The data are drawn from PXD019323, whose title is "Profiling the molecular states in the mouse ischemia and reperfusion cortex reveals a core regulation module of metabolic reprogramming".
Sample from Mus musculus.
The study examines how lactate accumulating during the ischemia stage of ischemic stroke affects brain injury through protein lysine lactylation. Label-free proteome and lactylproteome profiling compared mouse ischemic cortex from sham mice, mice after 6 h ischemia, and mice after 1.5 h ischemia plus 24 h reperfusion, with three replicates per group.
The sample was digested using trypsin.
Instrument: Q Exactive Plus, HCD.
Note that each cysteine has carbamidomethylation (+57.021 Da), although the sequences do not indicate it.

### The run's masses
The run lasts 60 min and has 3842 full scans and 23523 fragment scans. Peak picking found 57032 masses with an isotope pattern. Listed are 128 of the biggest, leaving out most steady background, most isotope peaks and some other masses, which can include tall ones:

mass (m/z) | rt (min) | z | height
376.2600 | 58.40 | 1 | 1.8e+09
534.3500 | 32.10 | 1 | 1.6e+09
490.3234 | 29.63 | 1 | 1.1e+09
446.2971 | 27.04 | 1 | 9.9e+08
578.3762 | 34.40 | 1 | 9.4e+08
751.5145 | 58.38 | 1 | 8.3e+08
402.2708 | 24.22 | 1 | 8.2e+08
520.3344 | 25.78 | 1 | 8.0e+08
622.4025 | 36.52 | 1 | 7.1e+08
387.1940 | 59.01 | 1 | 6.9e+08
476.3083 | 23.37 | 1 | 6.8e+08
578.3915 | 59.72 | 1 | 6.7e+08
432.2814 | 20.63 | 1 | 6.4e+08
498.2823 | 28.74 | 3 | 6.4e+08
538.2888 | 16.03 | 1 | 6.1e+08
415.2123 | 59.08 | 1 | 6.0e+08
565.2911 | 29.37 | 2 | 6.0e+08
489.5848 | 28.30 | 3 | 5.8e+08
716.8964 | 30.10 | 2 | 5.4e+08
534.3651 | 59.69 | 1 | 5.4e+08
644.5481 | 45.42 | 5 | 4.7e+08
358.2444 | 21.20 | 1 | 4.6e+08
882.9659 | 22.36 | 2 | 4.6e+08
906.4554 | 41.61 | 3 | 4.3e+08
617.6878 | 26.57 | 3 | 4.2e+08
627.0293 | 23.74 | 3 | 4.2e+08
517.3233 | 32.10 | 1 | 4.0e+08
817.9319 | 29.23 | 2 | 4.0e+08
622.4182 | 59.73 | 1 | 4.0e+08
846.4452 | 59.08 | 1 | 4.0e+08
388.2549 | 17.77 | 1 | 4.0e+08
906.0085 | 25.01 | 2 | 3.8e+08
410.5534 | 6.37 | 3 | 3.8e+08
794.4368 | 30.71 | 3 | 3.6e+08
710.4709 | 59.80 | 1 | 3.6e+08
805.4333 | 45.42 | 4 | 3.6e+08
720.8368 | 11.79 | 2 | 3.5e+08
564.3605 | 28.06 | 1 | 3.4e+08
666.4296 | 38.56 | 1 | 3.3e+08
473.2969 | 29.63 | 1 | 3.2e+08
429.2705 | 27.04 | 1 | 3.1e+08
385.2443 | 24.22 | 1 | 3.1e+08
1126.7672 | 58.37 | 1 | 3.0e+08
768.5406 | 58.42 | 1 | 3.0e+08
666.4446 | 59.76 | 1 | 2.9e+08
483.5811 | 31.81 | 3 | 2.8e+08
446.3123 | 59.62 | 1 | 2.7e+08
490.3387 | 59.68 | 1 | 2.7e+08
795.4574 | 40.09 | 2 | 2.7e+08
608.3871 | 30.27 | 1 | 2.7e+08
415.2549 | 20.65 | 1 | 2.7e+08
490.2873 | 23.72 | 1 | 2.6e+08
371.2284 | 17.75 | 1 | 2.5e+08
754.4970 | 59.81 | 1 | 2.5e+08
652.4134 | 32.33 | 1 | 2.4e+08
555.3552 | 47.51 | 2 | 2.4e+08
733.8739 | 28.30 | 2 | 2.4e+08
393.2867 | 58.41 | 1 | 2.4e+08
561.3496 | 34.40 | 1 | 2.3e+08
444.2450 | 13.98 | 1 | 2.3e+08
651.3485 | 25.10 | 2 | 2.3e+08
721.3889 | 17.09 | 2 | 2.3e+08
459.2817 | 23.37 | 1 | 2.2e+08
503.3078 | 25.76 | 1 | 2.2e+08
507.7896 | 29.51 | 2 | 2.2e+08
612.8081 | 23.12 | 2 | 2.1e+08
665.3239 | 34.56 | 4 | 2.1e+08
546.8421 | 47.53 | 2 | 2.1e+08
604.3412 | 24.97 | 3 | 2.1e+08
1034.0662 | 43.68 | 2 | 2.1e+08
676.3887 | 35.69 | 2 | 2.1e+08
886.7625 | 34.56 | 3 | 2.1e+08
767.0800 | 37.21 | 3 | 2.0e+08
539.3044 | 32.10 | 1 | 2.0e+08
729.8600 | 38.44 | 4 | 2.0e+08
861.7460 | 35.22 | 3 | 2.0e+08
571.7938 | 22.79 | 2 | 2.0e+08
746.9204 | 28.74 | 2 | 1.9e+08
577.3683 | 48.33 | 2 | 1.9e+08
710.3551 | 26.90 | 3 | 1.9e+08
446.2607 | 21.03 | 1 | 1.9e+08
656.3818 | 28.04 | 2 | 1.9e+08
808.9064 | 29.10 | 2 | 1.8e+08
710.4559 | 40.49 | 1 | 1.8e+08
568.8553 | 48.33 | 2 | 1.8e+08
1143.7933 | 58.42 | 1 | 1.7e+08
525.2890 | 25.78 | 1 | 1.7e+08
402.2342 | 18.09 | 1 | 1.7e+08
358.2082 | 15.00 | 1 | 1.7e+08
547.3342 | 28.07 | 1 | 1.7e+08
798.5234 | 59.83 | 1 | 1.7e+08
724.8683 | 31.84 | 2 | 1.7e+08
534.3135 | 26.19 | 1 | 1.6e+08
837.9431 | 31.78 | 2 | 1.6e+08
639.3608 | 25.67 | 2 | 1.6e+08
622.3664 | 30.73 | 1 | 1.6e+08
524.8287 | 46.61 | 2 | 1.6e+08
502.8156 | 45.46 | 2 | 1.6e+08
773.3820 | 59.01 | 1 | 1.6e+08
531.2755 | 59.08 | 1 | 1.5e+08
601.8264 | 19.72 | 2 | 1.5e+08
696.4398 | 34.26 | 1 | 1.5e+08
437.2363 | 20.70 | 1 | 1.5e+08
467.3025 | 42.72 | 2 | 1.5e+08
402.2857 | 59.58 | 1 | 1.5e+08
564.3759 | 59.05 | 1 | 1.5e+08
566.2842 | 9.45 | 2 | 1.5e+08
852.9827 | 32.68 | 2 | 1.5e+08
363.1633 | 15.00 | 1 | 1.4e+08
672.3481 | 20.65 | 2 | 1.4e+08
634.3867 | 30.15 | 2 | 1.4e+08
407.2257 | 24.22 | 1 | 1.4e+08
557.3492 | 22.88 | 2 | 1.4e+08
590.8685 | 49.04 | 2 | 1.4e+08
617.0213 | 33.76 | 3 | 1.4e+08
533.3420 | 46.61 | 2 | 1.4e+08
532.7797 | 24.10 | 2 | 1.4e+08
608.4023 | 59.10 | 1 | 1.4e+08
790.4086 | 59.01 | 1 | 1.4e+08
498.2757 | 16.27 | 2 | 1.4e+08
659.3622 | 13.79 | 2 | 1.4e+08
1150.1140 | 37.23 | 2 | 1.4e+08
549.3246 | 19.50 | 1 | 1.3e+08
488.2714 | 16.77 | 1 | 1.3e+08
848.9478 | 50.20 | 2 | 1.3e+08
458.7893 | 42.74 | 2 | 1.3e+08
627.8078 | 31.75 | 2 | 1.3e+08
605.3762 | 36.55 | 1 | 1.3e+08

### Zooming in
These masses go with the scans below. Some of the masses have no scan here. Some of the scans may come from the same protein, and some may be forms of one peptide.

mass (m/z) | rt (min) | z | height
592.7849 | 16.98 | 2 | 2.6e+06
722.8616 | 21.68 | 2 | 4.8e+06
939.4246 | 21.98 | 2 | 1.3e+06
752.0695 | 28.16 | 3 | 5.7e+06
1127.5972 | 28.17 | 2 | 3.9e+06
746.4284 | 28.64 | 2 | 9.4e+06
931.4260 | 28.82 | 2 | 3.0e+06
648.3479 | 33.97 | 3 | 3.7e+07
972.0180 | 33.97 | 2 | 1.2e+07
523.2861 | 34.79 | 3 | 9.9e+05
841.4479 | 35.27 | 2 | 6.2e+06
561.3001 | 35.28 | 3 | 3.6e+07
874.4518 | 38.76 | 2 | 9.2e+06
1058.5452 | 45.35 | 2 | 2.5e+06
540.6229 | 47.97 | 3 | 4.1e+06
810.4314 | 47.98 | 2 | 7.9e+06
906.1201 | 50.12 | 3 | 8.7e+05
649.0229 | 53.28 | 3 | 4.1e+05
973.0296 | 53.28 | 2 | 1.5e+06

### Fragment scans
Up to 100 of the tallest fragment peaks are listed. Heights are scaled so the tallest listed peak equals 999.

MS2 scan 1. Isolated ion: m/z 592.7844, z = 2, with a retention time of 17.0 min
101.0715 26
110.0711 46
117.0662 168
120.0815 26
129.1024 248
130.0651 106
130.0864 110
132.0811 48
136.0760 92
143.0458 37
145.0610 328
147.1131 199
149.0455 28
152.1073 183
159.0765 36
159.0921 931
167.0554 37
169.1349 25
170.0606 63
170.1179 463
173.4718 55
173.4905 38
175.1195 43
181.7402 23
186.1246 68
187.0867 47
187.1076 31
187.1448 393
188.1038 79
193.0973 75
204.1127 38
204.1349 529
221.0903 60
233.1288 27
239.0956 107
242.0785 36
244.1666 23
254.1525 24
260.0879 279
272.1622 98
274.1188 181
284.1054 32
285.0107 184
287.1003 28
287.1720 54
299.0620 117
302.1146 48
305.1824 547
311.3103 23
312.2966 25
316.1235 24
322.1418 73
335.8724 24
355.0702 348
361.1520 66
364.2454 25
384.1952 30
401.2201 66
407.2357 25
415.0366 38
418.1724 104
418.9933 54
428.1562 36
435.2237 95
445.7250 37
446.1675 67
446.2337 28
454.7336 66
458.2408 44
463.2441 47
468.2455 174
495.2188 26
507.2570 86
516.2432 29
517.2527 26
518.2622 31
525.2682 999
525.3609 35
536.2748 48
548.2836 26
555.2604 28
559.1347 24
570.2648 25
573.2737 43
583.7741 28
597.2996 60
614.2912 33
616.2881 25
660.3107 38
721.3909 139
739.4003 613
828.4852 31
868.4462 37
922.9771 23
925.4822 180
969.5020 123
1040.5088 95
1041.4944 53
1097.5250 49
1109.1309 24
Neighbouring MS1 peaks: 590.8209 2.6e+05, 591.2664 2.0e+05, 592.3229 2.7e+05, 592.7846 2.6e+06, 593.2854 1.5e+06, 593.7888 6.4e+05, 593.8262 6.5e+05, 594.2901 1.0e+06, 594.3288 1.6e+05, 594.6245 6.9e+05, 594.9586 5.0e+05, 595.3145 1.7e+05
Peak identities: 117.0662: a2; 129.1024: y1-H2O; 130.0864: y1-NH3; 136.0760: imm. Y; 145.0610: b2; 147.1131: y1; 159.0765: internal-TG; 159.0921: imm. W; 186.1246: y2-H2O; 187.1076: y2-NH3; 193.0973: internal-GY-CO; 204.1349: y2; 221.0903: internal-GY; 242.0785: b3-H2O; 244.1666: internal-K[+86.0368]G-CO; 260.0879: b3; 272.1622: internal-K[+86.0368]G; 274.1188: internal-DW-CO; 287.1720: y3-H2O; 302.1146: internal-DW; 305.1824: y3; 322.1418: b5-NH3 2+; 401.2201: internal-WK[+86.0368]; 418.1724: a4; 428.1562: b4-H2O; 435.2237: internal-K[+86.0368]GY; 446.1675: b4; 454.7336: y7-NH3 2+; 458.2408: internal-WK[+86.0368]G; 463.2441: y7 2+; 468.2455: y4; 507.2570: y5-H2O; 516.2432: internal-DWK[+86.0368]; 525.2682: y5; 536.2748: internal-K[+86.0368]GYT; 583.7741: p-H2O 2+; 721.3909: y6-H2O; 739.4003: y6; 925.4822: y7; 1040.5088: y8; 1097.5250: y9
Proposed sequence: SGDWK[+86.0368]GYTGK
Probability: 90%
Not ruled out: none in contention
From: Glucose-6-phosphate isomerase (Gpi, P06745)

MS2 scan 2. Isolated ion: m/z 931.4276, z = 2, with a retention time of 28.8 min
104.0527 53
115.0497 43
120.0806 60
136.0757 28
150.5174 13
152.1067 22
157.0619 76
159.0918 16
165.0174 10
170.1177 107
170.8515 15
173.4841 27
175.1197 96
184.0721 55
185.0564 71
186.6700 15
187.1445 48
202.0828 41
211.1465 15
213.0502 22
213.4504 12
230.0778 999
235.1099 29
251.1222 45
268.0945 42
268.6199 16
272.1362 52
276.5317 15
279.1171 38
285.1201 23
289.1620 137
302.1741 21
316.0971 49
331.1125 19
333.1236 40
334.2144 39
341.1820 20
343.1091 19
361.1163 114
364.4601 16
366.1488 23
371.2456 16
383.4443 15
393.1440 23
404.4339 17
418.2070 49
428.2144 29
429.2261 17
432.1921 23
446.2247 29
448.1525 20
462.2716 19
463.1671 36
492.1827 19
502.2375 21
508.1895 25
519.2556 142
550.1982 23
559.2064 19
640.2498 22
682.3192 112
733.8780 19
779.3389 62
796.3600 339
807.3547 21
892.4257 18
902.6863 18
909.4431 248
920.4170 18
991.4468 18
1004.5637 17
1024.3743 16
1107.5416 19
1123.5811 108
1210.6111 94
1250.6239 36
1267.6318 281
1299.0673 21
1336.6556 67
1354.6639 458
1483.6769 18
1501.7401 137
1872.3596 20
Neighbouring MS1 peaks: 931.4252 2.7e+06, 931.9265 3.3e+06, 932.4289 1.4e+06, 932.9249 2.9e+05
Peak identities: 104.0527: imm. M; 120.0806: imm. F; 136.0757: imm. Y; 175.1197: y1; 202.0828: a2; 213.0502: b2-NH3; 230.0778: b2; 235.1099: internal-FS; 251.1222: internal-MF-CO; 272.1362: y2-NH3; 279.1171: internal-MF; 289.1620: y2; 302.1741: internal-SK[+86.0368]; 333.1236: a3; 343.1091: b3-H2O; 361.1163: b3; 366.1488: internal-MFS; 418.2070: y3; 446.2247: y7-H2O 2+; 508.1895: b4; 519.2556: y4; 682.3192: y5; 779.3389: y6-NH3; 796.3600: y6; 892.4257: y7-NH3; 909.4431: y7; 1123.5811: y8; 1210.6111: y9; 1267.6318: y10; 1336.6556: y11-H2O; 1354.6639: y11; 1501.7401: y12
Proposed sequence: DNMFSGSK[+86.0368]INYTENR
Probability: 90%
Not ruled out: none in contention
From: Glucose-6-phosphate isomerase (Gpi, P06745)

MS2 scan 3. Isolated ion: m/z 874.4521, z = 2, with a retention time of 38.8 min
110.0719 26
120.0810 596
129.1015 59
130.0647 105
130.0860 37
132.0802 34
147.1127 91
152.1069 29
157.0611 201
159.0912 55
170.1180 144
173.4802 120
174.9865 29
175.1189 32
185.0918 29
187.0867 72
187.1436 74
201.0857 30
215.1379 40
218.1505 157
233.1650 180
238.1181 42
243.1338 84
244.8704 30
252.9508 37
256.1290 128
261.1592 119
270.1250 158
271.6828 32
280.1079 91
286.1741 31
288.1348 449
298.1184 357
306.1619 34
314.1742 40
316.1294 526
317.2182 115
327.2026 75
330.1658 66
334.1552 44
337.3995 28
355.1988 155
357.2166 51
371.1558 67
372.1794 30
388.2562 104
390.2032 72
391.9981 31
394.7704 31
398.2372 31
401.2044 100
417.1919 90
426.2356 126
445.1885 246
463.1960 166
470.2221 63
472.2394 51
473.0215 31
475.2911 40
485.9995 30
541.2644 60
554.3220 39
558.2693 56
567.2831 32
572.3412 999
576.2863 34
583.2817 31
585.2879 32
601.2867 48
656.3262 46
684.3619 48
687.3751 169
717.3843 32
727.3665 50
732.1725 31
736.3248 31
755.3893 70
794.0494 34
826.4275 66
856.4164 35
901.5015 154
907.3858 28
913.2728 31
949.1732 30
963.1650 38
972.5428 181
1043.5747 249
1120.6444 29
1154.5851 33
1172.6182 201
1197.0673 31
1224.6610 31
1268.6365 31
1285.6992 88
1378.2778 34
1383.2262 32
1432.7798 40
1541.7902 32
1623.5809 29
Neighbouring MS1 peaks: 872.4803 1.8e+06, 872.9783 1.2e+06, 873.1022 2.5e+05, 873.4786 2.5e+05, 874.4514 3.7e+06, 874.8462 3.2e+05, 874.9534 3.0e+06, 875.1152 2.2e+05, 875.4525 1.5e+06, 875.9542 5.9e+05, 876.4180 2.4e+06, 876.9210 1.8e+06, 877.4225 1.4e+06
Peak identities: 120.0810: imm. F; 129.1015: y1-H2O; 130.0860: y1-NH3; 147.1127: y1; 159.0912: imm. W; 185.0918: internal-PS; 201.0857: internal-EA; 215.1379: internal-LE-CO; 218.1505: y2; 233.1650: internal-FL-CO; 238.1181: internal-PSA-H2O; 243.1338: internal-LE; 256.1290: internal-PSA; 261.1592: internal-FL; 286.1741: internal-AK[+86.0368]; 288.1348: a2; 298.1184: b2-H2O; 306.1619: internal-WF-CO; 314.1742: internal-LEA; 316.1294: b2; 317.2182: y3; 330.1658: internal-K[+86.0368]D; 334.1552: internal-WF; 355.1988: internal-PSAV; 357.2166: internal-AAK[+86.0368]; 371.1558: internal-DPSA; 388.2562: y4; 390.2032: internal-FLE; 401.2044: internal-AK[+86.0368]D; 426.2356: internal-PSAVA; 445.1885: b3-H2O; 463.1960: b3; 472.2394: internal-AAK[+86.0368]D; 475.2911: y5; 554.3220: y6-H2O; 558.2693: b4-H2O; 572.3412: y6; 576.2863: b4; 687.3751: y7; 901.5015: y8; 972.5428: y9; 1043.5747: y10; 1172.6182: y11; 1285.6992: y12; 1432.7798: y13
Proposed sequence: EWFLEAAK[+86.0368]DPSAVAK
Probability: 90%
Not ruled out: none in contention
From: Glucose-6-phosphate isomerase (Gpi, P06745)

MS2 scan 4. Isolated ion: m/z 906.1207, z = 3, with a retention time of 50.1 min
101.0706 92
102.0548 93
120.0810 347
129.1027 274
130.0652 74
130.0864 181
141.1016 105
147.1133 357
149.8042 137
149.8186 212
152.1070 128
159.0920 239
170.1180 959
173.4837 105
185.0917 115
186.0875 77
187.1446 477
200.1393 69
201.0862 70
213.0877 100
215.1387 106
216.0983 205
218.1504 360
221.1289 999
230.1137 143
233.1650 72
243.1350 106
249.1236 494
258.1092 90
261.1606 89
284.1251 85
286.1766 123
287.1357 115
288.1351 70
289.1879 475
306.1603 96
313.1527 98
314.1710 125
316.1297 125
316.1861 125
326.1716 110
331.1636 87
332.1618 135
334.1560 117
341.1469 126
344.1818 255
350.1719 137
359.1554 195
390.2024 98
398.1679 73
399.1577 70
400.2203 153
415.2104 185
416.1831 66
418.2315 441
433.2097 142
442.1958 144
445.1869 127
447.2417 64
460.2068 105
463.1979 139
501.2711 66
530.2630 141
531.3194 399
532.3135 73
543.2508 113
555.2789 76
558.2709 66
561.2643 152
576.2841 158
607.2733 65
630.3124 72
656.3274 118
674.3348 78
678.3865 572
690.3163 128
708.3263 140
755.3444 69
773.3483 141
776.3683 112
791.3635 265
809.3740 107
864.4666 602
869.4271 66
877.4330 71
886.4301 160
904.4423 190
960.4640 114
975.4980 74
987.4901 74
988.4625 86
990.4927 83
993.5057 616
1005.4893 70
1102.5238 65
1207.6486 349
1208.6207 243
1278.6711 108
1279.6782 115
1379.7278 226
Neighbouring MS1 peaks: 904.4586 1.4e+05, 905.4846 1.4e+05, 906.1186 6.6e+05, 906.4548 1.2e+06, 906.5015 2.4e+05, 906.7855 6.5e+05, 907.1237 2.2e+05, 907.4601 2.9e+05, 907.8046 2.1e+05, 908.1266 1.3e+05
Peak identities: 101.0706: imm. Q; 102.0548: imm. E; 120.0810: imm. F; 129.1027: y1-H2O; 130.0864: y1-NH3; 147.1133: y1; 159.0920: imm. W; 186.0875: internal-NA; 187.1446: internal-TI-CO; 200.1393: y2-H2O; 201.0862: internal-AE; 215.1387: internal-TI; 216.0983: internal-TN; 218.1504: y2; 221.1289: a2; 230.1137: internal-TQ; 233.1650: internal-FL-CO; 243.1350: internal-LE; 249.1236: b2; 258.1092: internal-QE; 261.1606: internal-FL; 286.1766: internal-AK[+86.0368]; 287.1357: internal-TNA; 288.1351: internal-EW-CO; 289.1879: y3; 306.1603: internal-WF-CO; 313.1527: internal-TTQ-H2O; 314.1710: internal-LEA; 316.1297: internal-EW; 316.1861: internal-TIT; 326.1716: internal-K[+86.0368]E-H2O; 331.1636: internal-TTQ; 332.1618: b3-H2O; 334.1560: internal-WF; 341.1469: internal-TQE-H2O; 344.1818: internal-K[+86.0368]E; 350.1719: b3; 359.1554: internal-TQE; 390.2024: internal-FLE; 400.2203: y4-H2O; 418.2315: y4; 433.2097: b4-H2O; 445.1869: internal-EWF-H2O; 447.2417: internal-WFL; 460.2068: internal-TTQE; 463.1979: internal-EWF; 530.2630: internal-K[+86.0368]EW; 531.3194: y5; 561.2643: b5-H2O; 576.2841: internal-EWFL; 678.3865: y6; 690.3163: b6-H2O; 708.3263: b6; 791.3635: b7-H2O; 809.3740: b7; 864.4666: y7; 904.4423: b8-H2O; 975.4980: y8-H2O; 993.5057: y8; 1005.4893: b9-H2O; 1207.6486: y9; 1278.6711: y10; 1279.6782: y10 iso1; 1379.7278: y11
Proposed sequence: TFTTQETITNAETAK[+86.0368]EWFLEAAK
Probability: 90%
Not ruled out: none in contention
From: Glucose-6-phosphate isomerase (Gpi, P06745)

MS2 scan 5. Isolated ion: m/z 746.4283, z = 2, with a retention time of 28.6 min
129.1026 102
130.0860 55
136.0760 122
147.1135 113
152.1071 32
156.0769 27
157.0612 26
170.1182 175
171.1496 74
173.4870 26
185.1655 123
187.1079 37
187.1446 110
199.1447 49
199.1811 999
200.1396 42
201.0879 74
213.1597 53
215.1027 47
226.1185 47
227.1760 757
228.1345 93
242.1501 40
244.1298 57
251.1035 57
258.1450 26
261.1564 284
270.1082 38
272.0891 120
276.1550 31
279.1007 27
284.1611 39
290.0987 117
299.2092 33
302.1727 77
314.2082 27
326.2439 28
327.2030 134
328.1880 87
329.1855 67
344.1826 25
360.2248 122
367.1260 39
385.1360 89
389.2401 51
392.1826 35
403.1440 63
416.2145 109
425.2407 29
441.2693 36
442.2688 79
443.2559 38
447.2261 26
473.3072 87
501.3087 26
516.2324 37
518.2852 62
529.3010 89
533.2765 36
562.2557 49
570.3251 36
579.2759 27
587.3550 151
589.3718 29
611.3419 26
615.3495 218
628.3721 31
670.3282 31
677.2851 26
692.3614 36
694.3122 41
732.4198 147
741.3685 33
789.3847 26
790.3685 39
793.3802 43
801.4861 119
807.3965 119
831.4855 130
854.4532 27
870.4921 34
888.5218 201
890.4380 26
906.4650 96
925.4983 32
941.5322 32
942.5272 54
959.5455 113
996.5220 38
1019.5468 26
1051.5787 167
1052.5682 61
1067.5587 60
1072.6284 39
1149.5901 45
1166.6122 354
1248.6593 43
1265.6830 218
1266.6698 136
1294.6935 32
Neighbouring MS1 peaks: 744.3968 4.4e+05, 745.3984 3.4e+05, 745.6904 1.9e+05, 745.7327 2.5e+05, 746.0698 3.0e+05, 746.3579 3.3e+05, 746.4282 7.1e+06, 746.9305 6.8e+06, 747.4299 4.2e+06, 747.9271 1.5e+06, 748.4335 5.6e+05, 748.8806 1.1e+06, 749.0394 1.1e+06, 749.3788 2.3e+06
Peak identities: 129.1026: y1-H2O; 130.0860: y1-NH3; 136.0760: imm. Y; 147.1135: y1; 185.1655: internal-LV-CO; 187.1079: internal-VD-CO; 199.1811: a2; 200.1396: internal-NL-CO; 213.1597: internal-LV; 215.1027: internal-VD; 227.1760: b2; 228.1345: internal-NL; 244.1298: y2-NH3; 251.1035: internal-YS; 261.1564: y2; 279.1007: internal-DY; 284.1611: internal-SK[+86.0368]-H2O; 302.1727: internal-SK[+86.0368]; 326.2439: b3; 327.2030: internal-NLV; 328.1880: internal-LVD; 329.1855: internal-K[+86.0368]N; 360.2248: y3; 416.2145: internal-SK[+86.0368]N; 441.2693: b4; 442.2688: internal-K[+86.0368]NL; 473.3072: y4; 529.3010: internal-SK[+86.0368]NL; 570.3251: y5-NH3; 579.2759: internal-YSK[+86.0368]N; 587.3550: y5; 801.4861: y6; 870.4921: y7-H2O; 888.5218: y7; 1019.5468: b8; 1051.5787: y8; 1149.5901: y9-NH3; 1166.6122: y9; 1248.6593: y10-NH3; 1265.6830: y10
Proposed sequence: ILVDYSK[+86.0368]NLVNK
Probability: 90%
Not ruled out: none in contention
From: Glucose-6-phosphate isomerase (Gpi, P06745)

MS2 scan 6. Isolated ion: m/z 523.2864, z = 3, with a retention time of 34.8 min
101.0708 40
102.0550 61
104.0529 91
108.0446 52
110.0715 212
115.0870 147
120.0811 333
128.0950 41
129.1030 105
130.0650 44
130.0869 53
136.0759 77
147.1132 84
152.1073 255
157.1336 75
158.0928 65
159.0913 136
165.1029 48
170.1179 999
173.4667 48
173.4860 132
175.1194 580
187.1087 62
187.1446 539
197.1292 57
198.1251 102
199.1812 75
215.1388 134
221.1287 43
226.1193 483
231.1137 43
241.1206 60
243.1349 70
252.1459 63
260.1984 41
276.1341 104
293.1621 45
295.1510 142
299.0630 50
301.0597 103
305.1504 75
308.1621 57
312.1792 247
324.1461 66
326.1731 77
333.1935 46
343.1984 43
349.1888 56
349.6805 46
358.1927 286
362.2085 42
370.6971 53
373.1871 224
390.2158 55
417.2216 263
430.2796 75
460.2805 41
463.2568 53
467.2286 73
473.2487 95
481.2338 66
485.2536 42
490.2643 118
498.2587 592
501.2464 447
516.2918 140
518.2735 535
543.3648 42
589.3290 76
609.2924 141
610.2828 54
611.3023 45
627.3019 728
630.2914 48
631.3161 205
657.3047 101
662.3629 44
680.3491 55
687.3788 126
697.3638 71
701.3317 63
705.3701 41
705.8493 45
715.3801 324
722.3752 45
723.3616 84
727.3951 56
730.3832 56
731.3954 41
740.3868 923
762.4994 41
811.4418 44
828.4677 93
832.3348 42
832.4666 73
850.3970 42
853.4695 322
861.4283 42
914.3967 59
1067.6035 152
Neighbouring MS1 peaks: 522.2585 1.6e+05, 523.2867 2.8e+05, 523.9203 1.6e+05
Peak identities: 101.0708: imm. Q; 102.0550: imm. E; 110.0715: imm. H; 120.0811: imm. F; 158.0928: y1-NH3; 159.0913: imm. W; 175.1194: y1; 198.1251: a2; 215.1388: internal-LE-CO; 226.1193: b2; 241.1206: y3-NH3 2+; 243.1349: internal-LE; 276.1341: internal-QF; 295.1510: y2-NH3; 305.1504: y4-H2O 2+; 312.1792: y2; 324.1461: internal-WH; 343.1984: internal-QK[+86.0368]; 349.1888: b5-H2O 2+; 349.6805: b5-NH3 2+; 358.1927: b5 2+; 370.6971: y5 2+; 373.1871: b3; 473.2487: a4; 481.2338: y3-NH3; 490.2643: internal-FQK[+86.0368]; 498.2587: y3; 501.2464: b4; 589.3290: y8-H2O 2+; 609.2924: y4-H2O; 627.3019: y4; 697.3638: b10 2+; 715.3801: b5; 722.3752: y5-H2O; 723.3616: y5-NH3; 740.3868: y5; 811.4418: b6-NH3; 828.4677: b6; 853.4695: y6; 1067.6035: y7
Proposed sequence: PQFQK[+86.0368]LLEWHR
Probability: 90%
Not ruled out: none in contention
From: Glucose-6-phosphate isomerase (Gpi, P06745)

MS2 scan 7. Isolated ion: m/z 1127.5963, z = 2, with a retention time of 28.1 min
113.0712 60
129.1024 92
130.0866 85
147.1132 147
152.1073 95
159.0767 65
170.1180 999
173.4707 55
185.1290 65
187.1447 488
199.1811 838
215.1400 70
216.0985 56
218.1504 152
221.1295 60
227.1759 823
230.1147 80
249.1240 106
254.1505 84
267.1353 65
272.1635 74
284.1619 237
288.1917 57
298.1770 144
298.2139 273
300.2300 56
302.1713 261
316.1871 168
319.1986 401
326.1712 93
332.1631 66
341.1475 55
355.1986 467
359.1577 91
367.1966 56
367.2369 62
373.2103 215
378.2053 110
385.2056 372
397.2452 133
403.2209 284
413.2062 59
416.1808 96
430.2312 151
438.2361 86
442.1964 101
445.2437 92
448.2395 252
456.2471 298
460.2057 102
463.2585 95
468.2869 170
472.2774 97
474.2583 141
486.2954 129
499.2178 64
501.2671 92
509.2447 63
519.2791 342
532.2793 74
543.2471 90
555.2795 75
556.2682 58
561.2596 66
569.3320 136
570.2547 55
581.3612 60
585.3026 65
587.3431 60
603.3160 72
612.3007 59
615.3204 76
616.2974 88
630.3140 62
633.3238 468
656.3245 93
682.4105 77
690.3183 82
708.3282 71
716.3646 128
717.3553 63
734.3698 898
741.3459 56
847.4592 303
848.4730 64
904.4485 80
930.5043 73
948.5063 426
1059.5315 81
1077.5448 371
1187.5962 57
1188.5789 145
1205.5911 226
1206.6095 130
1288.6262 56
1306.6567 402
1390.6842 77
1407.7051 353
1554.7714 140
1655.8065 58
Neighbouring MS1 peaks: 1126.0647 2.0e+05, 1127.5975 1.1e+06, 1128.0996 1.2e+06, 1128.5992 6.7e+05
Peak identities: 129.1024: y1-H2O; 130.0866: y1-NH3; 147.1132: y1; 159.0767: internal-AS; 185.1290: internal-IA; 187.1447: internal-TI-CO; 199.1811: a2; 215.1400: internal-TI; 216.0985: internal-TN; 218.1504: y2; 221.1295: internal-TF-CO; 227.1759: b2; 230.1147: internal-TQ; 249.1240: internal-TF; 254.1505: internal-IAS-H2O; 272.1635: internal-IAS; 288.1917: internal-K[+86.0368]T-CO; 298.1770: internal-K[+86.0368]T-H2O; 298.2139: b3; 302.1713: y3-NH3; 316.1871: internal-K[+86.0368]T; 319.1986: y3; 341.1475: internal-TQE-H2O; 355.1986: internal-ASK[+86.0368]-H2O; 359.1577: internal-TQE; 367.2369: b4-H2O; 373.2103: internal-ASK[+86.0368]; 403.2209: internal-SK[+86.0368]T; 416.1808: internal-TNAE; 430.2312: y4-H2O; 445.2437: internal-K[+86.0368]TF-H2O; 448.2395: y4; 460.2057: internal-TTQE; 463.2585: internal-K[+86.0368]TF; 474.2583: internal-ASK[+86.0368]T; 486.2954: internal-IASK[+86.0368]; 501.2671: y5-H2O; 519.2791: y5; 581.3612: b5-H2O; 616.2974: y6-NH3; 633.3238: y6; 682.4105: b6-H2O; 716.3646: y7-H2O; 734.3698: y7; 847.4592: y8; 948.5063: y9; 1059.5315: y10-H2O; 1077.5448: y10; 1187.5962: y11-H2O; 1188.5789: y11-NH3; 1205.5911: y11; 1306.6567: y12; 1407.7051: y13; 1554.7714: y14; 1655.8065: y15
Proposed sequence: IIASK[+86.0368]TFTTQETITNAETAK
Probability: 90%
Not ruled out: none in contention
From: Glucose-6-phosphate isomerase (Gpi, P06745)

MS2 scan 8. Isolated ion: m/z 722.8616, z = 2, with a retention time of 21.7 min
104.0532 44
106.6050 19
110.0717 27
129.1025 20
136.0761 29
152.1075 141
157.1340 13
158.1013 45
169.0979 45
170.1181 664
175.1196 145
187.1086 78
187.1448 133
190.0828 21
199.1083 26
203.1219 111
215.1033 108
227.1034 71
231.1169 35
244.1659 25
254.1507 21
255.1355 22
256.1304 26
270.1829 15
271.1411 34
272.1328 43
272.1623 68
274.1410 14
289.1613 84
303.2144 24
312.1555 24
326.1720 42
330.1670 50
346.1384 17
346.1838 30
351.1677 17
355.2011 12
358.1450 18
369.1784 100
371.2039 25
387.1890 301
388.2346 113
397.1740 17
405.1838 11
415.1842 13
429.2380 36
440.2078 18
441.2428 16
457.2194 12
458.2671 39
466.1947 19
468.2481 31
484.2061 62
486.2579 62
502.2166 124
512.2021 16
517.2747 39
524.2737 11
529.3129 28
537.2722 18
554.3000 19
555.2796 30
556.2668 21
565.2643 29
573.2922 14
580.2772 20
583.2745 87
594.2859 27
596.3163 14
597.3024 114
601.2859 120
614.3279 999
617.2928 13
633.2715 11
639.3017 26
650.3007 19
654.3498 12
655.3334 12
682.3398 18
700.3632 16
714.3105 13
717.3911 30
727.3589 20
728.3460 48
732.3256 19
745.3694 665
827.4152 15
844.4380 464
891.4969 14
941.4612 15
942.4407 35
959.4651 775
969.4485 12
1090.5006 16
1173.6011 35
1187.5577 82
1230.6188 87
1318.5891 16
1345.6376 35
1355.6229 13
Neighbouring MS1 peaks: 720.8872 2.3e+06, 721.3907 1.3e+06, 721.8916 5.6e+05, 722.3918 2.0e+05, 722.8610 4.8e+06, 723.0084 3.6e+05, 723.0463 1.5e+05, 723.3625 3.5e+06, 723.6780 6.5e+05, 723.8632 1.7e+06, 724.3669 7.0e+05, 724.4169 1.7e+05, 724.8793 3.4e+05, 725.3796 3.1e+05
Peak identities: 104.0532: imm. M; 175.1196: y1; 187.1086: a2; 199.1083: internal-PE-CO; 203.1219: internal-VM-CO; 215.1033: b2; 227.1034: internal-PE; 231.1169: internal-VM; 244.1659: internal-GK[+86.0368]-CO; 272.1328: y2-NH3; 272.1623: internal-GK[+86.0368]; 289.1613: y2; 326.1720: internal-PEV; 330.1670: internal-K[+86.0368]D; 358.1450: internal-MPE; 371.2039: y3-NH3; 387.1890: internal-DGK[+86.0368]; 388.2346: y3; 429.2380: internal-K[+86.0368]DV; 468.2481: b4-H2O; 486.2579: b4; 502.2166: internal-DGK[+86.0368]D; 517.2747: y4; 573.2922: a5; 583.2745: b5-H2O; 596.3163: y5-H2O; 597.3024: y5-NH3; 601.2859: b5; 614.3279: y5; 682.3398: b6-H2O; 727.3589: y6-H2O; 728.3460: y6-NH3; 745.3694: y6; 827.4152: y7-NH3; 844.4380: y7; 941.4612: y8-H2O; 942.4407: y8-NH3; 959.4651: y8; 1173.6011: y9; 1230.6188: y10; 1345.6376: y11
Proposed sequence: VDGK[+86.0368]DVMPEVNR
Probability: 90%
Not ruled out: none in contention
From: Glucose-6-phosphate isomerase (Gpi, P06745)

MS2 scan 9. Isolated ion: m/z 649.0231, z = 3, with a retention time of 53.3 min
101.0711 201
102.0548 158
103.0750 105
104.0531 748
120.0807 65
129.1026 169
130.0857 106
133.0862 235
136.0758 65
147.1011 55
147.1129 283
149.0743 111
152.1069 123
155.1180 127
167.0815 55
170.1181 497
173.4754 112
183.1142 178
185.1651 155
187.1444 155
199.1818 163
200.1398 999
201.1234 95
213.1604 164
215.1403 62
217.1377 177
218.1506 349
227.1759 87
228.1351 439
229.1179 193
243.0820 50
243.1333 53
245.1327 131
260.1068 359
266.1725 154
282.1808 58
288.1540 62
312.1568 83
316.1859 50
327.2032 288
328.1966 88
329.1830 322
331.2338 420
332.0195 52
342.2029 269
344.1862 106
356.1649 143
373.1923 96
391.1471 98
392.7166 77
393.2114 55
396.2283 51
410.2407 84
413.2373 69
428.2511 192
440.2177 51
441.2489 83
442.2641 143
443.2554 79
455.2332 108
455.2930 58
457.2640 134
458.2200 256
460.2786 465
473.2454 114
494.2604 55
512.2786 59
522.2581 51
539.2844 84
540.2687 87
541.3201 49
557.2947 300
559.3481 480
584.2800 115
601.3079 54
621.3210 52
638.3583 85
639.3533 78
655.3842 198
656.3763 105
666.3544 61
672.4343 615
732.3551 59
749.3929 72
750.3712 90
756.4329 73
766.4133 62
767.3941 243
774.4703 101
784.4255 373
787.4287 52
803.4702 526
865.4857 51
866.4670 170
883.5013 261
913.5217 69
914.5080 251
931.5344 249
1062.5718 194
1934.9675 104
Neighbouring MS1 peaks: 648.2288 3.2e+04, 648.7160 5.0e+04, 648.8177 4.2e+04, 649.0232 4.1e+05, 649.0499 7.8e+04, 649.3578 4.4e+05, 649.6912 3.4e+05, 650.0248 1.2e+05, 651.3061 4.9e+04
Peak identities: 101.0711: imm. Q; 102.0548: imm. E; 104.0531: imm. M; 129.1026: y1-H2O; 130.0857: y1-NH3; 147.1129: y1; 185.1651: internal-LV-CO; 200.1398: a2; 201.1234: y2-NH3; 213.1604: internal-LV; 215.1403: internal-EL-CO; 217.1377: internal-ML-CO; 218.1506: y2; 228.1351: b2; 229.1179: internal-EV; 243.1333: internal-EL; 245.1327: internal-ML; 260.1068: internal-MQ; 316.1859: internal-K[+86.0368]E-CO; 327.2032: b3; 328.1966: b5 2+; 329.1830: internal-NK[+86.0368]; 331.2338: y3; 342.2029: internal-LVE; 344.1862: internal-K[+86.0368]E; 373.1923: internal-QML; 391.1471: internal-MQM; 392.7166: b6 2+; 428.2511: internal-VNK[+86.0368]; 441.2489: b4; 442.2641: y4-H2O; 443.2554: y4-NH3; 457.2640: y8-H2O 2+; 460.2786: y4; 473.2454: internal-MLVE; 557.2947: internal-VNK[+86.0368]E; 559.3481: y5; 638.3583: b5-NH3; 655.3842: b5; 672.4343: y6; 756.4329: a6; 766.4133: b6-H2O; 767.3941: b6-NH3; 784.4255: b6; 803.4702: y7; 865.4857: b7-H2O; 866.4670: b7-NH3; 883.5013: b7; 913.5217: y8-H2O; 914.5080: y8-NH3; 931.5344: y8; 1062.5718: y9
Proposed sequence: NLVNK[+86.0368]EVMQMLVELAK
Probability: 90%
Not ruled out: none in contention
From: Glucose-6-phosphate isomerase (Gpi, P06745)

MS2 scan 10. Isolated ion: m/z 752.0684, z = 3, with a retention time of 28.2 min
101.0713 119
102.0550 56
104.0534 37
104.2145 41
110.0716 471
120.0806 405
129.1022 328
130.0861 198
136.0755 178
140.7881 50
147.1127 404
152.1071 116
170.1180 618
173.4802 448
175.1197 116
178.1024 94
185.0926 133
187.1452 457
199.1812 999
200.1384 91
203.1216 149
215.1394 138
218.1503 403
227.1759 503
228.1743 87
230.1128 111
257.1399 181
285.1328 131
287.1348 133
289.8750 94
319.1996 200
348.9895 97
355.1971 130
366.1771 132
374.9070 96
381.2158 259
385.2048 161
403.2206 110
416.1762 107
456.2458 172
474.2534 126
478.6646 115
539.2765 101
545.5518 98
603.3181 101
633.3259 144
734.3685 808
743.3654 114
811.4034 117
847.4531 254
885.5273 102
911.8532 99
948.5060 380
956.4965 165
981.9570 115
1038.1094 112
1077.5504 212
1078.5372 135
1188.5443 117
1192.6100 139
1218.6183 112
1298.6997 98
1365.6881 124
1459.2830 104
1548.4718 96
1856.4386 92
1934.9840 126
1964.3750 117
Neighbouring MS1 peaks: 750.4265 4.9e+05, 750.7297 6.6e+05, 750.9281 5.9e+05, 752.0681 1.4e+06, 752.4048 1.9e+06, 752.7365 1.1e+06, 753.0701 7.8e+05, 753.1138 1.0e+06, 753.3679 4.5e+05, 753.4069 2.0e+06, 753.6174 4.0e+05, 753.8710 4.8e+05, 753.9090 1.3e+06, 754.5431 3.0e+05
Peak identities: 101.0713: imm. Q; 102.0550: imm. E; 120.0806: imm. F; 129.1022: y1-H2O; 130.0861: y1-NH3; 147.1127: y1; 199.1812: a2; 200.1384: y2-H2O; 218.1503: y2; 227.1759: b2; 287.1348: internal-TNA; 319.1996: y3; 403.2206: internal-SK[+86.0368]T; 416.1762: internal-TNAE; 474.2534: internal-ASK[+86.0368]T; 539.2765: y10 2+; 633.3259: y6; 734.3685: y7; 847.4531: y8; 948.5060: y9; 1077.5504: y10
Proposed sequence: IIASK[+86.0368]TFTTQETITNAETAK
Probability: 40%
Not ruled out: none in contention
From: Glucose-6-phosphate isomerase (Gpi, P06745), if the peptide is right

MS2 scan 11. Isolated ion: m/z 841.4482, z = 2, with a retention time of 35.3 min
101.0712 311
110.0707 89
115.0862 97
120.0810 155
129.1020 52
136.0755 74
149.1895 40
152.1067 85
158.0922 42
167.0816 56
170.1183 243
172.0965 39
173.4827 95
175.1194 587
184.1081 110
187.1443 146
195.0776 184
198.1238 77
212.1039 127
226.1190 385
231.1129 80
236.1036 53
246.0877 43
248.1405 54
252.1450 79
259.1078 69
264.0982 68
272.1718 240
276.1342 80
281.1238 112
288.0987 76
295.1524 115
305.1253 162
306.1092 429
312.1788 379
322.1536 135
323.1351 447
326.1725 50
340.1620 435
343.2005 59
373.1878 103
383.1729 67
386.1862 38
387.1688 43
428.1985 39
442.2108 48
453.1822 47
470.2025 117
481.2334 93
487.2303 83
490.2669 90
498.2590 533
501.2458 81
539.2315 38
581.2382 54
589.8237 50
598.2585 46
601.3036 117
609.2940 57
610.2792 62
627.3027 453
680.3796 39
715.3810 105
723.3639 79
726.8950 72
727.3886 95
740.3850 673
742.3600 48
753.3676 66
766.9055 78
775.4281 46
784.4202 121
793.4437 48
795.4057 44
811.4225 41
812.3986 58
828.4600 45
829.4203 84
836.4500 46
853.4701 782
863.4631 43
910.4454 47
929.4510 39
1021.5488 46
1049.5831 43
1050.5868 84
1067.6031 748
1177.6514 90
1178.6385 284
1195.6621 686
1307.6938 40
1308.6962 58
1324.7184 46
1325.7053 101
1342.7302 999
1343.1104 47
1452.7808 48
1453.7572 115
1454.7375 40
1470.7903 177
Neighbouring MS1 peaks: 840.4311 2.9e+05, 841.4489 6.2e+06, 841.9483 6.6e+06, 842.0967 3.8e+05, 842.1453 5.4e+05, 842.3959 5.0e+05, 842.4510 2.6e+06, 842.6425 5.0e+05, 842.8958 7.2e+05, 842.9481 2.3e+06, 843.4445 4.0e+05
Compared with scan 6, the neutral mass is about 114.04 Da heavier. The peaks in common include scan 6's y1, y2, y3, y4, y5, y6 and y7. Shifted by that mass: scan 6's b2 to 340.1620 (b3 here), b3 to 487.2303 (b4 here), b5 to 829.4203 (b6 here).
Peak identities: 101.0712: imm. Q; 110.0707: imm. H; 120.0810: imm. F; 158.0922: y1-NH3; 175.1194: y1; 184.1081: a2; 195.0776: b2-NH3; 198.1238: internal-PQ-CO; 212.1039: b2; 226.1190: internal-PQ; 248.1405: internal-QF-CO; 276.1342: internal-QF; 295.1524: y2-NH3; 312.1788: y2; 322.1536: b3-H2O; 323.1351: b3-NH3; 340.1620: b3; 343.2005: internal-QK[+86.0368]; 373.1878: internal-PQF; 470.2025: b4-NH3; 481.2334: y3-NH3; 487.2303: b4; 490.2669: internal-FQK[+86.0368]; 498.2590: y3; 501.2458: internal-PQFQ; 589.8237: y8-NH3 2+; 598.2585: b5-NH3; 609.2940: y4-H2O; 610.2792: y4-NH3; 627.3027: y4; 715.3810: internal-PQFQK[+86.0368]; 723.3639: y5-NH3; 726.8950: y10-H2O 2+; 727.3886: y10-NH3 2+; 740.3850: y5; 784.4202: y11 2+; 812.3986: b6-NH3; 828.4600: internal-PQFQK[+86.0368]L; 829.4203: b6; 836.4500: y6-NH3; 853.4701: y6; 1049.5831: y7-H2O; 1067.6031: y7; 1177.6514: y8-H2O; 1178.6385: y8-NH3; 1195.6621: y8; 1324.7184: y9-H2O; 1325.7053: y9-NH3; 1342.7302: y9; 1452.7808: y10-H2O; 1453.7572: y10-NH3; 1470.7903: y10
Proposed sequence: NPQFQK[+86.0368]LLEWHR
Probability: 90%
Not ruled out: none in contention
From: Glucose-6-phosphate isomerase (Gpi, P06745)

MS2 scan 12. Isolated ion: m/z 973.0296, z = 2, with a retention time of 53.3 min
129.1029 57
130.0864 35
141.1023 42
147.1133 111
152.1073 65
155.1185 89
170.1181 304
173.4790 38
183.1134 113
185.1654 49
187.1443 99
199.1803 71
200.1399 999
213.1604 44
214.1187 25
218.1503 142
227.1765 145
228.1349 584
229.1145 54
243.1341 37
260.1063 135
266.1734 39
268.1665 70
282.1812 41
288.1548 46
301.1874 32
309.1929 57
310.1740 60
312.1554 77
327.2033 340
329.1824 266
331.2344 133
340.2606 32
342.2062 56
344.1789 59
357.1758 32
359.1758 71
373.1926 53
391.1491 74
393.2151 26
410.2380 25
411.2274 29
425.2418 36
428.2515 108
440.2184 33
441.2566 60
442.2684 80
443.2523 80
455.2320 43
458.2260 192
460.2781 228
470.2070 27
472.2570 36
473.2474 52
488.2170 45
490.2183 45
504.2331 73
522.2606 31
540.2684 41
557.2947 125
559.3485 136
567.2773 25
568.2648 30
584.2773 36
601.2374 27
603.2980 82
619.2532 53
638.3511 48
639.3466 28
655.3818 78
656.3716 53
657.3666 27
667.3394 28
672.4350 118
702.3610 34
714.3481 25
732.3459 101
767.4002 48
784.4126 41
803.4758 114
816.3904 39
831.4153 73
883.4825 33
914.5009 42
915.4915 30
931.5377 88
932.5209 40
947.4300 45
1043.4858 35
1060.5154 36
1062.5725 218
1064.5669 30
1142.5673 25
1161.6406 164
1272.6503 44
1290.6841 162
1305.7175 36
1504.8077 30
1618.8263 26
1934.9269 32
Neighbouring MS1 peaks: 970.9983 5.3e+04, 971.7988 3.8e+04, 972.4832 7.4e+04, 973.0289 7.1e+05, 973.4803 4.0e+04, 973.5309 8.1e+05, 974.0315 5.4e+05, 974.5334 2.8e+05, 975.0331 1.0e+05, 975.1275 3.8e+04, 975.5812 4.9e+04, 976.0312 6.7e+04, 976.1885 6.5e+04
The same neutral mass as scan 9, in a different charge state and at about the same time. Recurring here: scan 9's y2, y3, y4, y5, y6, y7, y8 and y9.
Peak identities: 129.1029: y1-H2O; 130.0864: y1-NH3; 147.1133: y1; 185.1654: internal-LV-CO; 200.1399: a2; 213.1604: internal-LV; 214.1187: internal-VN; 218.1503: y2; 228.1349: b2; 243.1341: internal-EL; 260.1063: internal-MQ; 301.1874: internal-NK[+86.0368]-CO; 309.1929: b3-H2O; 310.1740: b3-NH3; 327.2033: b3; 329.1824: internal-NK[+86.0368]; 331.2344: y3; 342.2062: internal-LVE; 359.1758: internal-VMQ; 373.1926: internal-QML; 391.1491: internal-MQM; 428.2515: internal-VNK[+86.0368]; 440.2184: internal-NK[+86.0368]E-H2O; 442.2684: y4-H2O; 443.2523: y4-NH3; 458.2260: internal-NK[+86.0368]E; 460.2781: y4; 472.2570: internal-QMLV; 473.2474: internal-MLVE; 488.2170: internal-EVMQ; 490.2183: internal-VMQM; 504.2331: internal-MQML; 557.2947: internal-VNK[+86.0368]E; 559.3485: y5; 638.3511: b5-NH3; 655.3818: b5; 672.4350: y6; 767.4002: b6-NH3; 784.4126: b6; 803.4758: y7; 883.4825: b7; 914.5009: y8-NH3; 931.5377: y8; 1062.5725: y9; 1161.6406: y10; 1272.6503: y11-H2O; 1290.6841: y11; 1504.8077: y12
Proposed sequence: NLVNK[+86.0368]EVMQMLVELAK
Probability: 90%
Not ruled out: none in contention
From: Glucose-6-phosphate isomerase (Gpi, P06745)

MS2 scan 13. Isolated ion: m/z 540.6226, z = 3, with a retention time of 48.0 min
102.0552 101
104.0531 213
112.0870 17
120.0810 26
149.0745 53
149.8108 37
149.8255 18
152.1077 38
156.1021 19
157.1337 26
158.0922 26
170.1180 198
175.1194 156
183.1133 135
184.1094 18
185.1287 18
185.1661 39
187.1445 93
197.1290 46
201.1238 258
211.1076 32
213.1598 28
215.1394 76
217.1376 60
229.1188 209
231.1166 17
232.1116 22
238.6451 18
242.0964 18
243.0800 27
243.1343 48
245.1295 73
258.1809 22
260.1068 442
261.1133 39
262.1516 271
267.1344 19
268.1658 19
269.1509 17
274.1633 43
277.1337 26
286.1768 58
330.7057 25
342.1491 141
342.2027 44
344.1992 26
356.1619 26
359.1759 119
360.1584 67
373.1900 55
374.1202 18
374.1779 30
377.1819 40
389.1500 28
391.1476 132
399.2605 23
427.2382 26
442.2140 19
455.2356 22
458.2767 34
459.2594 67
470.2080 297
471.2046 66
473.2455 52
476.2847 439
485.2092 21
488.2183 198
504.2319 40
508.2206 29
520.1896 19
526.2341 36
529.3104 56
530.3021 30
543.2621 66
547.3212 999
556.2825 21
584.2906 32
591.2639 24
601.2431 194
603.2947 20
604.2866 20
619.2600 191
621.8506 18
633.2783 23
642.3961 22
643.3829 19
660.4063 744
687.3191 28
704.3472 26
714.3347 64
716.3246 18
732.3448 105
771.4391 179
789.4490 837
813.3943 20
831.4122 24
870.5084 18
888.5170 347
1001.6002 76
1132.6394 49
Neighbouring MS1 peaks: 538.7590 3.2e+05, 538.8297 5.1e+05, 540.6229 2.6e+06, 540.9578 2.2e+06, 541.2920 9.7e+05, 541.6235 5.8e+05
Peak identities: 102.0552: a1; 104.0531: imm. M; 112.0870: imm. R-NH3; 157.1337: internal-LA-CO; 158.0922: y1-NH3; 175.1194: y1; 185.1287: internal-LA; 185.1661: internal-LV-CO; 201.1238: a2; 211.1076: b2-H2O; 213.1598: internal-LV; 215.1394: internal-EL-CO; 229.1188: b2; 231.1166: internal-VM; 232.1116: internal-MQ-CO; 238.6451: y3 2+; 243.1343: internal-EL; 258.1809: internal-AK[+86.0368]-CO; 260.1068: internal-MQ; 262.1516: y2; 274.1633: y4 2+; 286.1768: internal-AK[+86.0368]; 330.7057: y5 2+; 342.1491: b3-H2O; 342.2027: internal-LVE; 344.1992: internal-MLV; 359.1759: internal-VMQ; 360.1584: b3; 373.1900: internal-QML; 391.1476: internal-MQM; 399.2605: internal-LAK[+86.0368]; 458.2767: y3-H2O; 459.2594: y3-NH3; 470.2080: b4-H2O; 473.2455: internal-MLVE; 476.2847: y3; 488.2183: b4; 504.2319: internal-MQML; 529.3104: y4-H2O; 547.3212: y4; 591.2639: a5; 601.2431: b5-H2O; 619.2600: b5; 621.8506: y10-H2O 2+; 642.3961: y5-H2O; 643.3829: y5-NH3; 660.4063: y5; 704.3472: a6; 714.3347: b6-H2O; 732.3448: b6; 771.4391: y6-H2O; 789.4490: y6; 813.3943: b7-H2O; 831.4122: b7; 870.5084: y7-H2O; 888.5170: y7; 1001.6002: y8; 1132.6394: y9
Proposed sequence: EVMQMLVELAK[+86.0368]SR
Probability: 90%
Not ruled out: none in contention
From: Glucose-6-phosphate isomerase (Gpi, P06745)

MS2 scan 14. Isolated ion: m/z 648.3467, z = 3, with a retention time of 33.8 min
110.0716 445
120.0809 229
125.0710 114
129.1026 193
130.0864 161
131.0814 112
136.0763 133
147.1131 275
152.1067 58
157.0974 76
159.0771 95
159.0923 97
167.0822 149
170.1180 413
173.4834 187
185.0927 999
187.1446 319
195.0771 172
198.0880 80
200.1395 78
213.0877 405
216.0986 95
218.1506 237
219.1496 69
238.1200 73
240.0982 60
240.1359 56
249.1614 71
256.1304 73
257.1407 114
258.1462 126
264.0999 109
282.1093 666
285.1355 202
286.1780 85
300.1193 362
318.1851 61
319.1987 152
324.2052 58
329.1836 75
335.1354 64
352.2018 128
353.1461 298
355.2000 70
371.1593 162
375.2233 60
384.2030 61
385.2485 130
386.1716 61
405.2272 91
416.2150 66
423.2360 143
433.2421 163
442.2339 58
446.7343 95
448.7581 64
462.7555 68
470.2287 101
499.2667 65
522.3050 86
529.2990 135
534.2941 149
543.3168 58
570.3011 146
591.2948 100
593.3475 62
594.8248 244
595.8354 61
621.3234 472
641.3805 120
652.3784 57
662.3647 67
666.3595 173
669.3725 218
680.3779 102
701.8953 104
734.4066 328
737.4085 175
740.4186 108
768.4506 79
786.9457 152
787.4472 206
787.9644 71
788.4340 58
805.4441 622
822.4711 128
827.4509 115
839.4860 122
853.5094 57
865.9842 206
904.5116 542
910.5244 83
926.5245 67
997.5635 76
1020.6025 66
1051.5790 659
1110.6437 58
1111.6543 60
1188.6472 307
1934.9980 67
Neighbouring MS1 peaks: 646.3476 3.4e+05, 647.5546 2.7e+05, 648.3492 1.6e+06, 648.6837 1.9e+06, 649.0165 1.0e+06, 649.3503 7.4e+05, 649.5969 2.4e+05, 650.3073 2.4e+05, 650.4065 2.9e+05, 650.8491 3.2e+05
Peak identities: 110.0716: imm. H; 120.0809: imm. F; 129.1026: y1-H2O; 130.0864: y1-NH3; 131.0814: internal-SA-CO; 147.1131: y1; 159.0771: internal-SA; 185.0927: a2; 195.0771: b2-H2O; 198.0880: internal-TN-H2O; 200.1395: y2-H2O; 213.0877: b2; 216.0986: internal-TN; 218.1506: y2; 238.1200: internal-PSA-H2O; 240.1359: internal-SAV-H2O; 256.1304: internal-PSA; 257.1407: internal-HF-CO; 258.1462: internal-SAV; 282.1093: b3-H2O; 285.1355: internal-HF; 286.1780: internal-AK[+86.0368]; 300.1193: b3; 318.1851: internal-FVA; 319.1987: y3; 324.2052: internal-K[+86.0368]H-CO; 329.1836: internal-SAVA; 352.2018: internal-K[+86.0368]H; 353.1461: b4-H2O; 355.2000: internal-PSAV; 371.1593: b4; 384.2030: internal-HFV; 385.2485: internal-VAK[+86.0368]; 416.2150: y4-NH3; 423.2360: internal-AK[+86.0368]H; 433.2421: y4; 442.2339: a5; 446.7343: b8 2+; 470.2287: b5; 499.2667: internal-K[+86.0368]HF; 522.3050: internal-VAK[+86.0368]H; 534.2941: y5; 594.8248: y11 2+; 621.3234: y6; 701.8953: y12 2+; 734.4066: y7; 737.4085: y13 2+; 786.9457: y14 2+; 787.4472: y14 2+ iso1; 805.4441: y8; 822.4711: y15 2+; 865.9842: y16 2+; 904.5116: y9; 1051.5790: y10; 1188.6472: y11
Proposed sequence: DPSAVAK[+86.0368]HFVALSTNTAK
Probability: 90%
Not ruled out: none in contention
From: Glucose-6-phosphate isomerase (Gpi, P06745)

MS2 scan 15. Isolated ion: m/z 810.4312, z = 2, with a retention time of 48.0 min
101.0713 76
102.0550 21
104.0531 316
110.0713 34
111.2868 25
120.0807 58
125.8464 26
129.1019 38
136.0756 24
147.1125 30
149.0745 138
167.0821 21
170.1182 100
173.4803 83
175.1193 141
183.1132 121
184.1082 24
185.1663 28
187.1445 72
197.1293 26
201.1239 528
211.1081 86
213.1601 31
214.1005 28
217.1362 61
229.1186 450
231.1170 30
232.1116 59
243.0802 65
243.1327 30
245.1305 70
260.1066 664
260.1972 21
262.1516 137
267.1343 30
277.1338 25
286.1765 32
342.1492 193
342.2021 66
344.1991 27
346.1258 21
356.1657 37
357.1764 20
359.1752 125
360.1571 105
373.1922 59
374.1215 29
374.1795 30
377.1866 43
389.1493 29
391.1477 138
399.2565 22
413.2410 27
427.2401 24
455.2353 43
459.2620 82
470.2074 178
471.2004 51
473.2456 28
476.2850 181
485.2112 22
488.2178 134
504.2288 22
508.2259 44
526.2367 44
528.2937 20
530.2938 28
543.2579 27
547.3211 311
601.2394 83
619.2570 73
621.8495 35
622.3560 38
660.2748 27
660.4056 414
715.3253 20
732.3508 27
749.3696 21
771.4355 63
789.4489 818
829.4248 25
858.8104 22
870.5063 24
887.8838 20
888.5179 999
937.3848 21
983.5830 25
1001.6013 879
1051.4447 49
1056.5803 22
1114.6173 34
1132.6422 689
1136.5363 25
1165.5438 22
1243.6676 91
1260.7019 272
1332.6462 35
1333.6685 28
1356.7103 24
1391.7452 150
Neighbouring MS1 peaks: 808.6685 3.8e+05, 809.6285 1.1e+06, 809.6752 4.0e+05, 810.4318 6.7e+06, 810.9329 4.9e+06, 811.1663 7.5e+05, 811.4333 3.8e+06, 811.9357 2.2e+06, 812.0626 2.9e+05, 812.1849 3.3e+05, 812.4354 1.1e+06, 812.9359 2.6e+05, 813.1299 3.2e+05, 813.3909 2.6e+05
The same neutral mass as scan 13, at another charge and at about the same time. Shared peaks include scan 13's y2, y3, y4, y5, y6, y7, y8 and y9.
Peak identities: 101.0713: imm. Q; 102.0550: a1; 104.0531: imm. M; 175.1193: y1; 185.1663: internal-LV-CO; 201.1239: a2; 211.1081: b2-H2O; 213.1601: internal-LV; 217.1362: internal-ML-CO; 229.1186: b2; 231.1170: internal-VM; 232.1116: internal-MQ-CO; 243.1327: internal-EL; 245.1305: internal-ML; 260.1066: internal-MQ; 262.1516: y2; 286.1765: internal-AK[+86.0368]; 342.1492: b3-H2O; 342.2021: internal-LVE; 344.1991: internal-MLV; 359.1752: internal-VMQ; 360.1571: b3; 373.1922: internal-QML; 391.1477: internal-MQM; 413.2410: internal-VELA; 459.2620: y3-NH3; 470.2074: b4-H2O; 473.2456: internal-MLVE; 476.2850: y3; 488.2178: b4; 504.2288: internal-MQML; 530.2938: y4-NH3; 547.3211: y4; 619.2570: b5; 621.8495: y10-H2O 2+; 622.3560: y10-H2O 2+ iso1; 660.4056: y5; 732.3508: b6; 771.4355: y6-H2O; 789.4489: y6; 870.5063: y7-H2O; 888.5179: y7; 983.5830: y8-H2O; 1001.6013: y8; 1132.6422: y9; 1243.6676: y10-NH3; 1260.7019: y10; 1391.7452: y11
Proposed sequence: EVMQMLVELAK[+86.0368]SR
Probability: 90%
Not ruled out: none in contention
From: Glucose-6-phosphate isomerase (Gpi, P06745)

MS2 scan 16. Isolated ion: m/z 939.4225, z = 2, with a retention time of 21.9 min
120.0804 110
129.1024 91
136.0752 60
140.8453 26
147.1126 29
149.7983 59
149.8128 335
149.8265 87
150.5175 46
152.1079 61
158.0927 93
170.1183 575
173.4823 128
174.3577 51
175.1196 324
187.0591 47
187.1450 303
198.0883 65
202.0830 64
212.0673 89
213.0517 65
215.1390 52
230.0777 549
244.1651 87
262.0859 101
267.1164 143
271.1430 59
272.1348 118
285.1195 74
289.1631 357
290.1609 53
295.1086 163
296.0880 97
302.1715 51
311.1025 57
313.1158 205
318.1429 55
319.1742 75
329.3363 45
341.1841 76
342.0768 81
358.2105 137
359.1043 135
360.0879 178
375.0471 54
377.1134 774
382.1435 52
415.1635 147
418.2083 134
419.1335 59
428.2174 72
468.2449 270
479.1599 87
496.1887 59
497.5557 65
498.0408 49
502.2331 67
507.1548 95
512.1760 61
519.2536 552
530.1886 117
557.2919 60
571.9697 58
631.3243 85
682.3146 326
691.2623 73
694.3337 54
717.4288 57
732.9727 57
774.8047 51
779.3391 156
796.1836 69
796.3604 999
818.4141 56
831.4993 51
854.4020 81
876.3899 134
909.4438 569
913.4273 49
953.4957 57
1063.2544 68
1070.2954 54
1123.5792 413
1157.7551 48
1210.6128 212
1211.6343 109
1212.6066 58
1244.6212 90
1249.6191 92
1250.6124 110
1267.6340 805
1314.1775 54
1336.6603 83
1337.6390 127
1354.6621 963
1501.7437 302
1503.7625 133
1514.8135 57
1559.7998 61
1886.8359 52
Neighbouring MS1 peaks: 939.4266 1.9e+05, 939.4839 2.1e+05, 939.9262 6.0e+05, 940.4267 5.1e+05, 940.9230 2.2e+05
Relative to scan 2, the neutral mass is about 15.99 Da heavier. The peaks in common include scan 2's y5, y6, y7, y8, y9, y10, y11 and y12. Moved by the same mass: scan 2's b3 to 377.1134.
Peak identities: 120.0804: imm. F; 136.0752: imm. Y; 158.0927: y1-NH3; 175.1196: y1; 202.0830: a2; 212.0673: b2-H2O; 213.0517: b2-NH3; 230.0777: b2; 262.0859: internal-NM[+15.9949]; 272.1348: y2-NH3; 289.1631: y2; 302.1715: internal-SK[+86.0368]; 313.1158: b3-CH4SO; 359.1043: b3-H2O; 360.0879: b3-NH3; 377.1134: b3; 382.1435: internal-M[+15.9949]FS; 418.2083: y3; 496.1887: internal-NM[+15.9949]FS; 507.1548: b4-NH3; 519.2536: y4; 682.3146: y5; 779.3391: y6-NH3; 796.3604: y6; 909.4438: y7; 1123.5792: y8; 1210.6128: y9; 1249.6191: y10-H2O; 1250.6124: y10-NH3; 1267.6340: y10; 1336.6603: y11-H2O; 1337.6390: y11-NH3; 1354.6621: y11; 1501.7437: y12
Proposed sequence: DNM[+15.9949]FSGSK[+86.0368]INYTENR
Probability: 90%
Not ruled out: none in contention
From: Glucose-6-phosphate isomerase (Gpi, P06745)

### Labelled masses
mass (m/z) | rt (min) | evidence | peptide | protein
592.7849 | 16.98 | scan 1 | SGDWK[+86.0368]GYTGK | Gpi
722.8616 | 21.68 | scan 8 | VDGK[+86.0368]DVMPEVNR | Gpi
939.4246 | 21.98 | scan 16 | DNM[+15.9949]FSGSK[+86.0368]INYTENR | Gpi
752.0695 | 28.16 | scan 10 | IIASK[+86.0368]TFTTQETITNAETAK (only a guess) | Gpi, if the peptide is right
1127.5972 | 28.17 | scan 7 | IIASK[+86.0368]TFTTQETITNAETAK | Gpi
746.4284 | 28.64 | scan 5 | ILVDYSK[+86.0368]NLVNK | Gpi
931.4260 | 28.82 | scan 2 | DNMFSGSK[+86.0368]INYTENR | Gpi
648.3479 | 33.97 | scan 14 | DPSAVAK[+86.0368]HFVALSTNTAK | Gpi
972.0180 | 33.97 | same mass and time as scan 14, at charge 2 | DPSAVAK[+86.0368]HFVALSTNTAK | Gpi
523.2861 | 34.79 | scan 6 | PQFQK[+86.0368]LLEWHR | Gpi
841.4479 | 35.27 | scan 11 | NPQFQK[+86.0368]LLEWHR | Gpi
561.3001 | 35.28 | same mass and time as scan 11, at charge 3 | NPQFQK[+86.0368]LLEWHR | Gpi
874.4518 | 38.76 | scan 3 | EWFLEAAK[+86.0368]DPSAVAK | Gpi
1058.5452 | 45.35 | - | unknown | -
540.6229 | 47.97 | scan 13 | EVMQMLVELAK[+86.0368]SR | Gpi
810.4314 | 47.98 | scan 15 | EVMQMLVELAK[+86.0368]SR | Gpi
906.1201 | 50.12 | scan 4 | TFTTQETITNAETAK[+86.0368]EWFLEAAK | Gpi
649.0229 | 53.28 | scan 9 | NLVNK[+86.0368]EVMQMLVELAK | Gpi
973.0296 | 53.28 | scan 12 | NLVNK[+86.0368]EVMQMLVELAK | Gpi

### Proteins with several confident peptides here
- Scans 1, 2, 3, 4, 5, 6, 7, 8, 9, 11, 12, 13, 14, 15 and 16: 12 peptides of Glucose-6-phosphate isomerase (Gpi, P06745). These scans cover residues 7-18, 51-75, 82-96, 113-124, 138-147 and 207-252 of its 558 residues. Scan 10 may belong here too.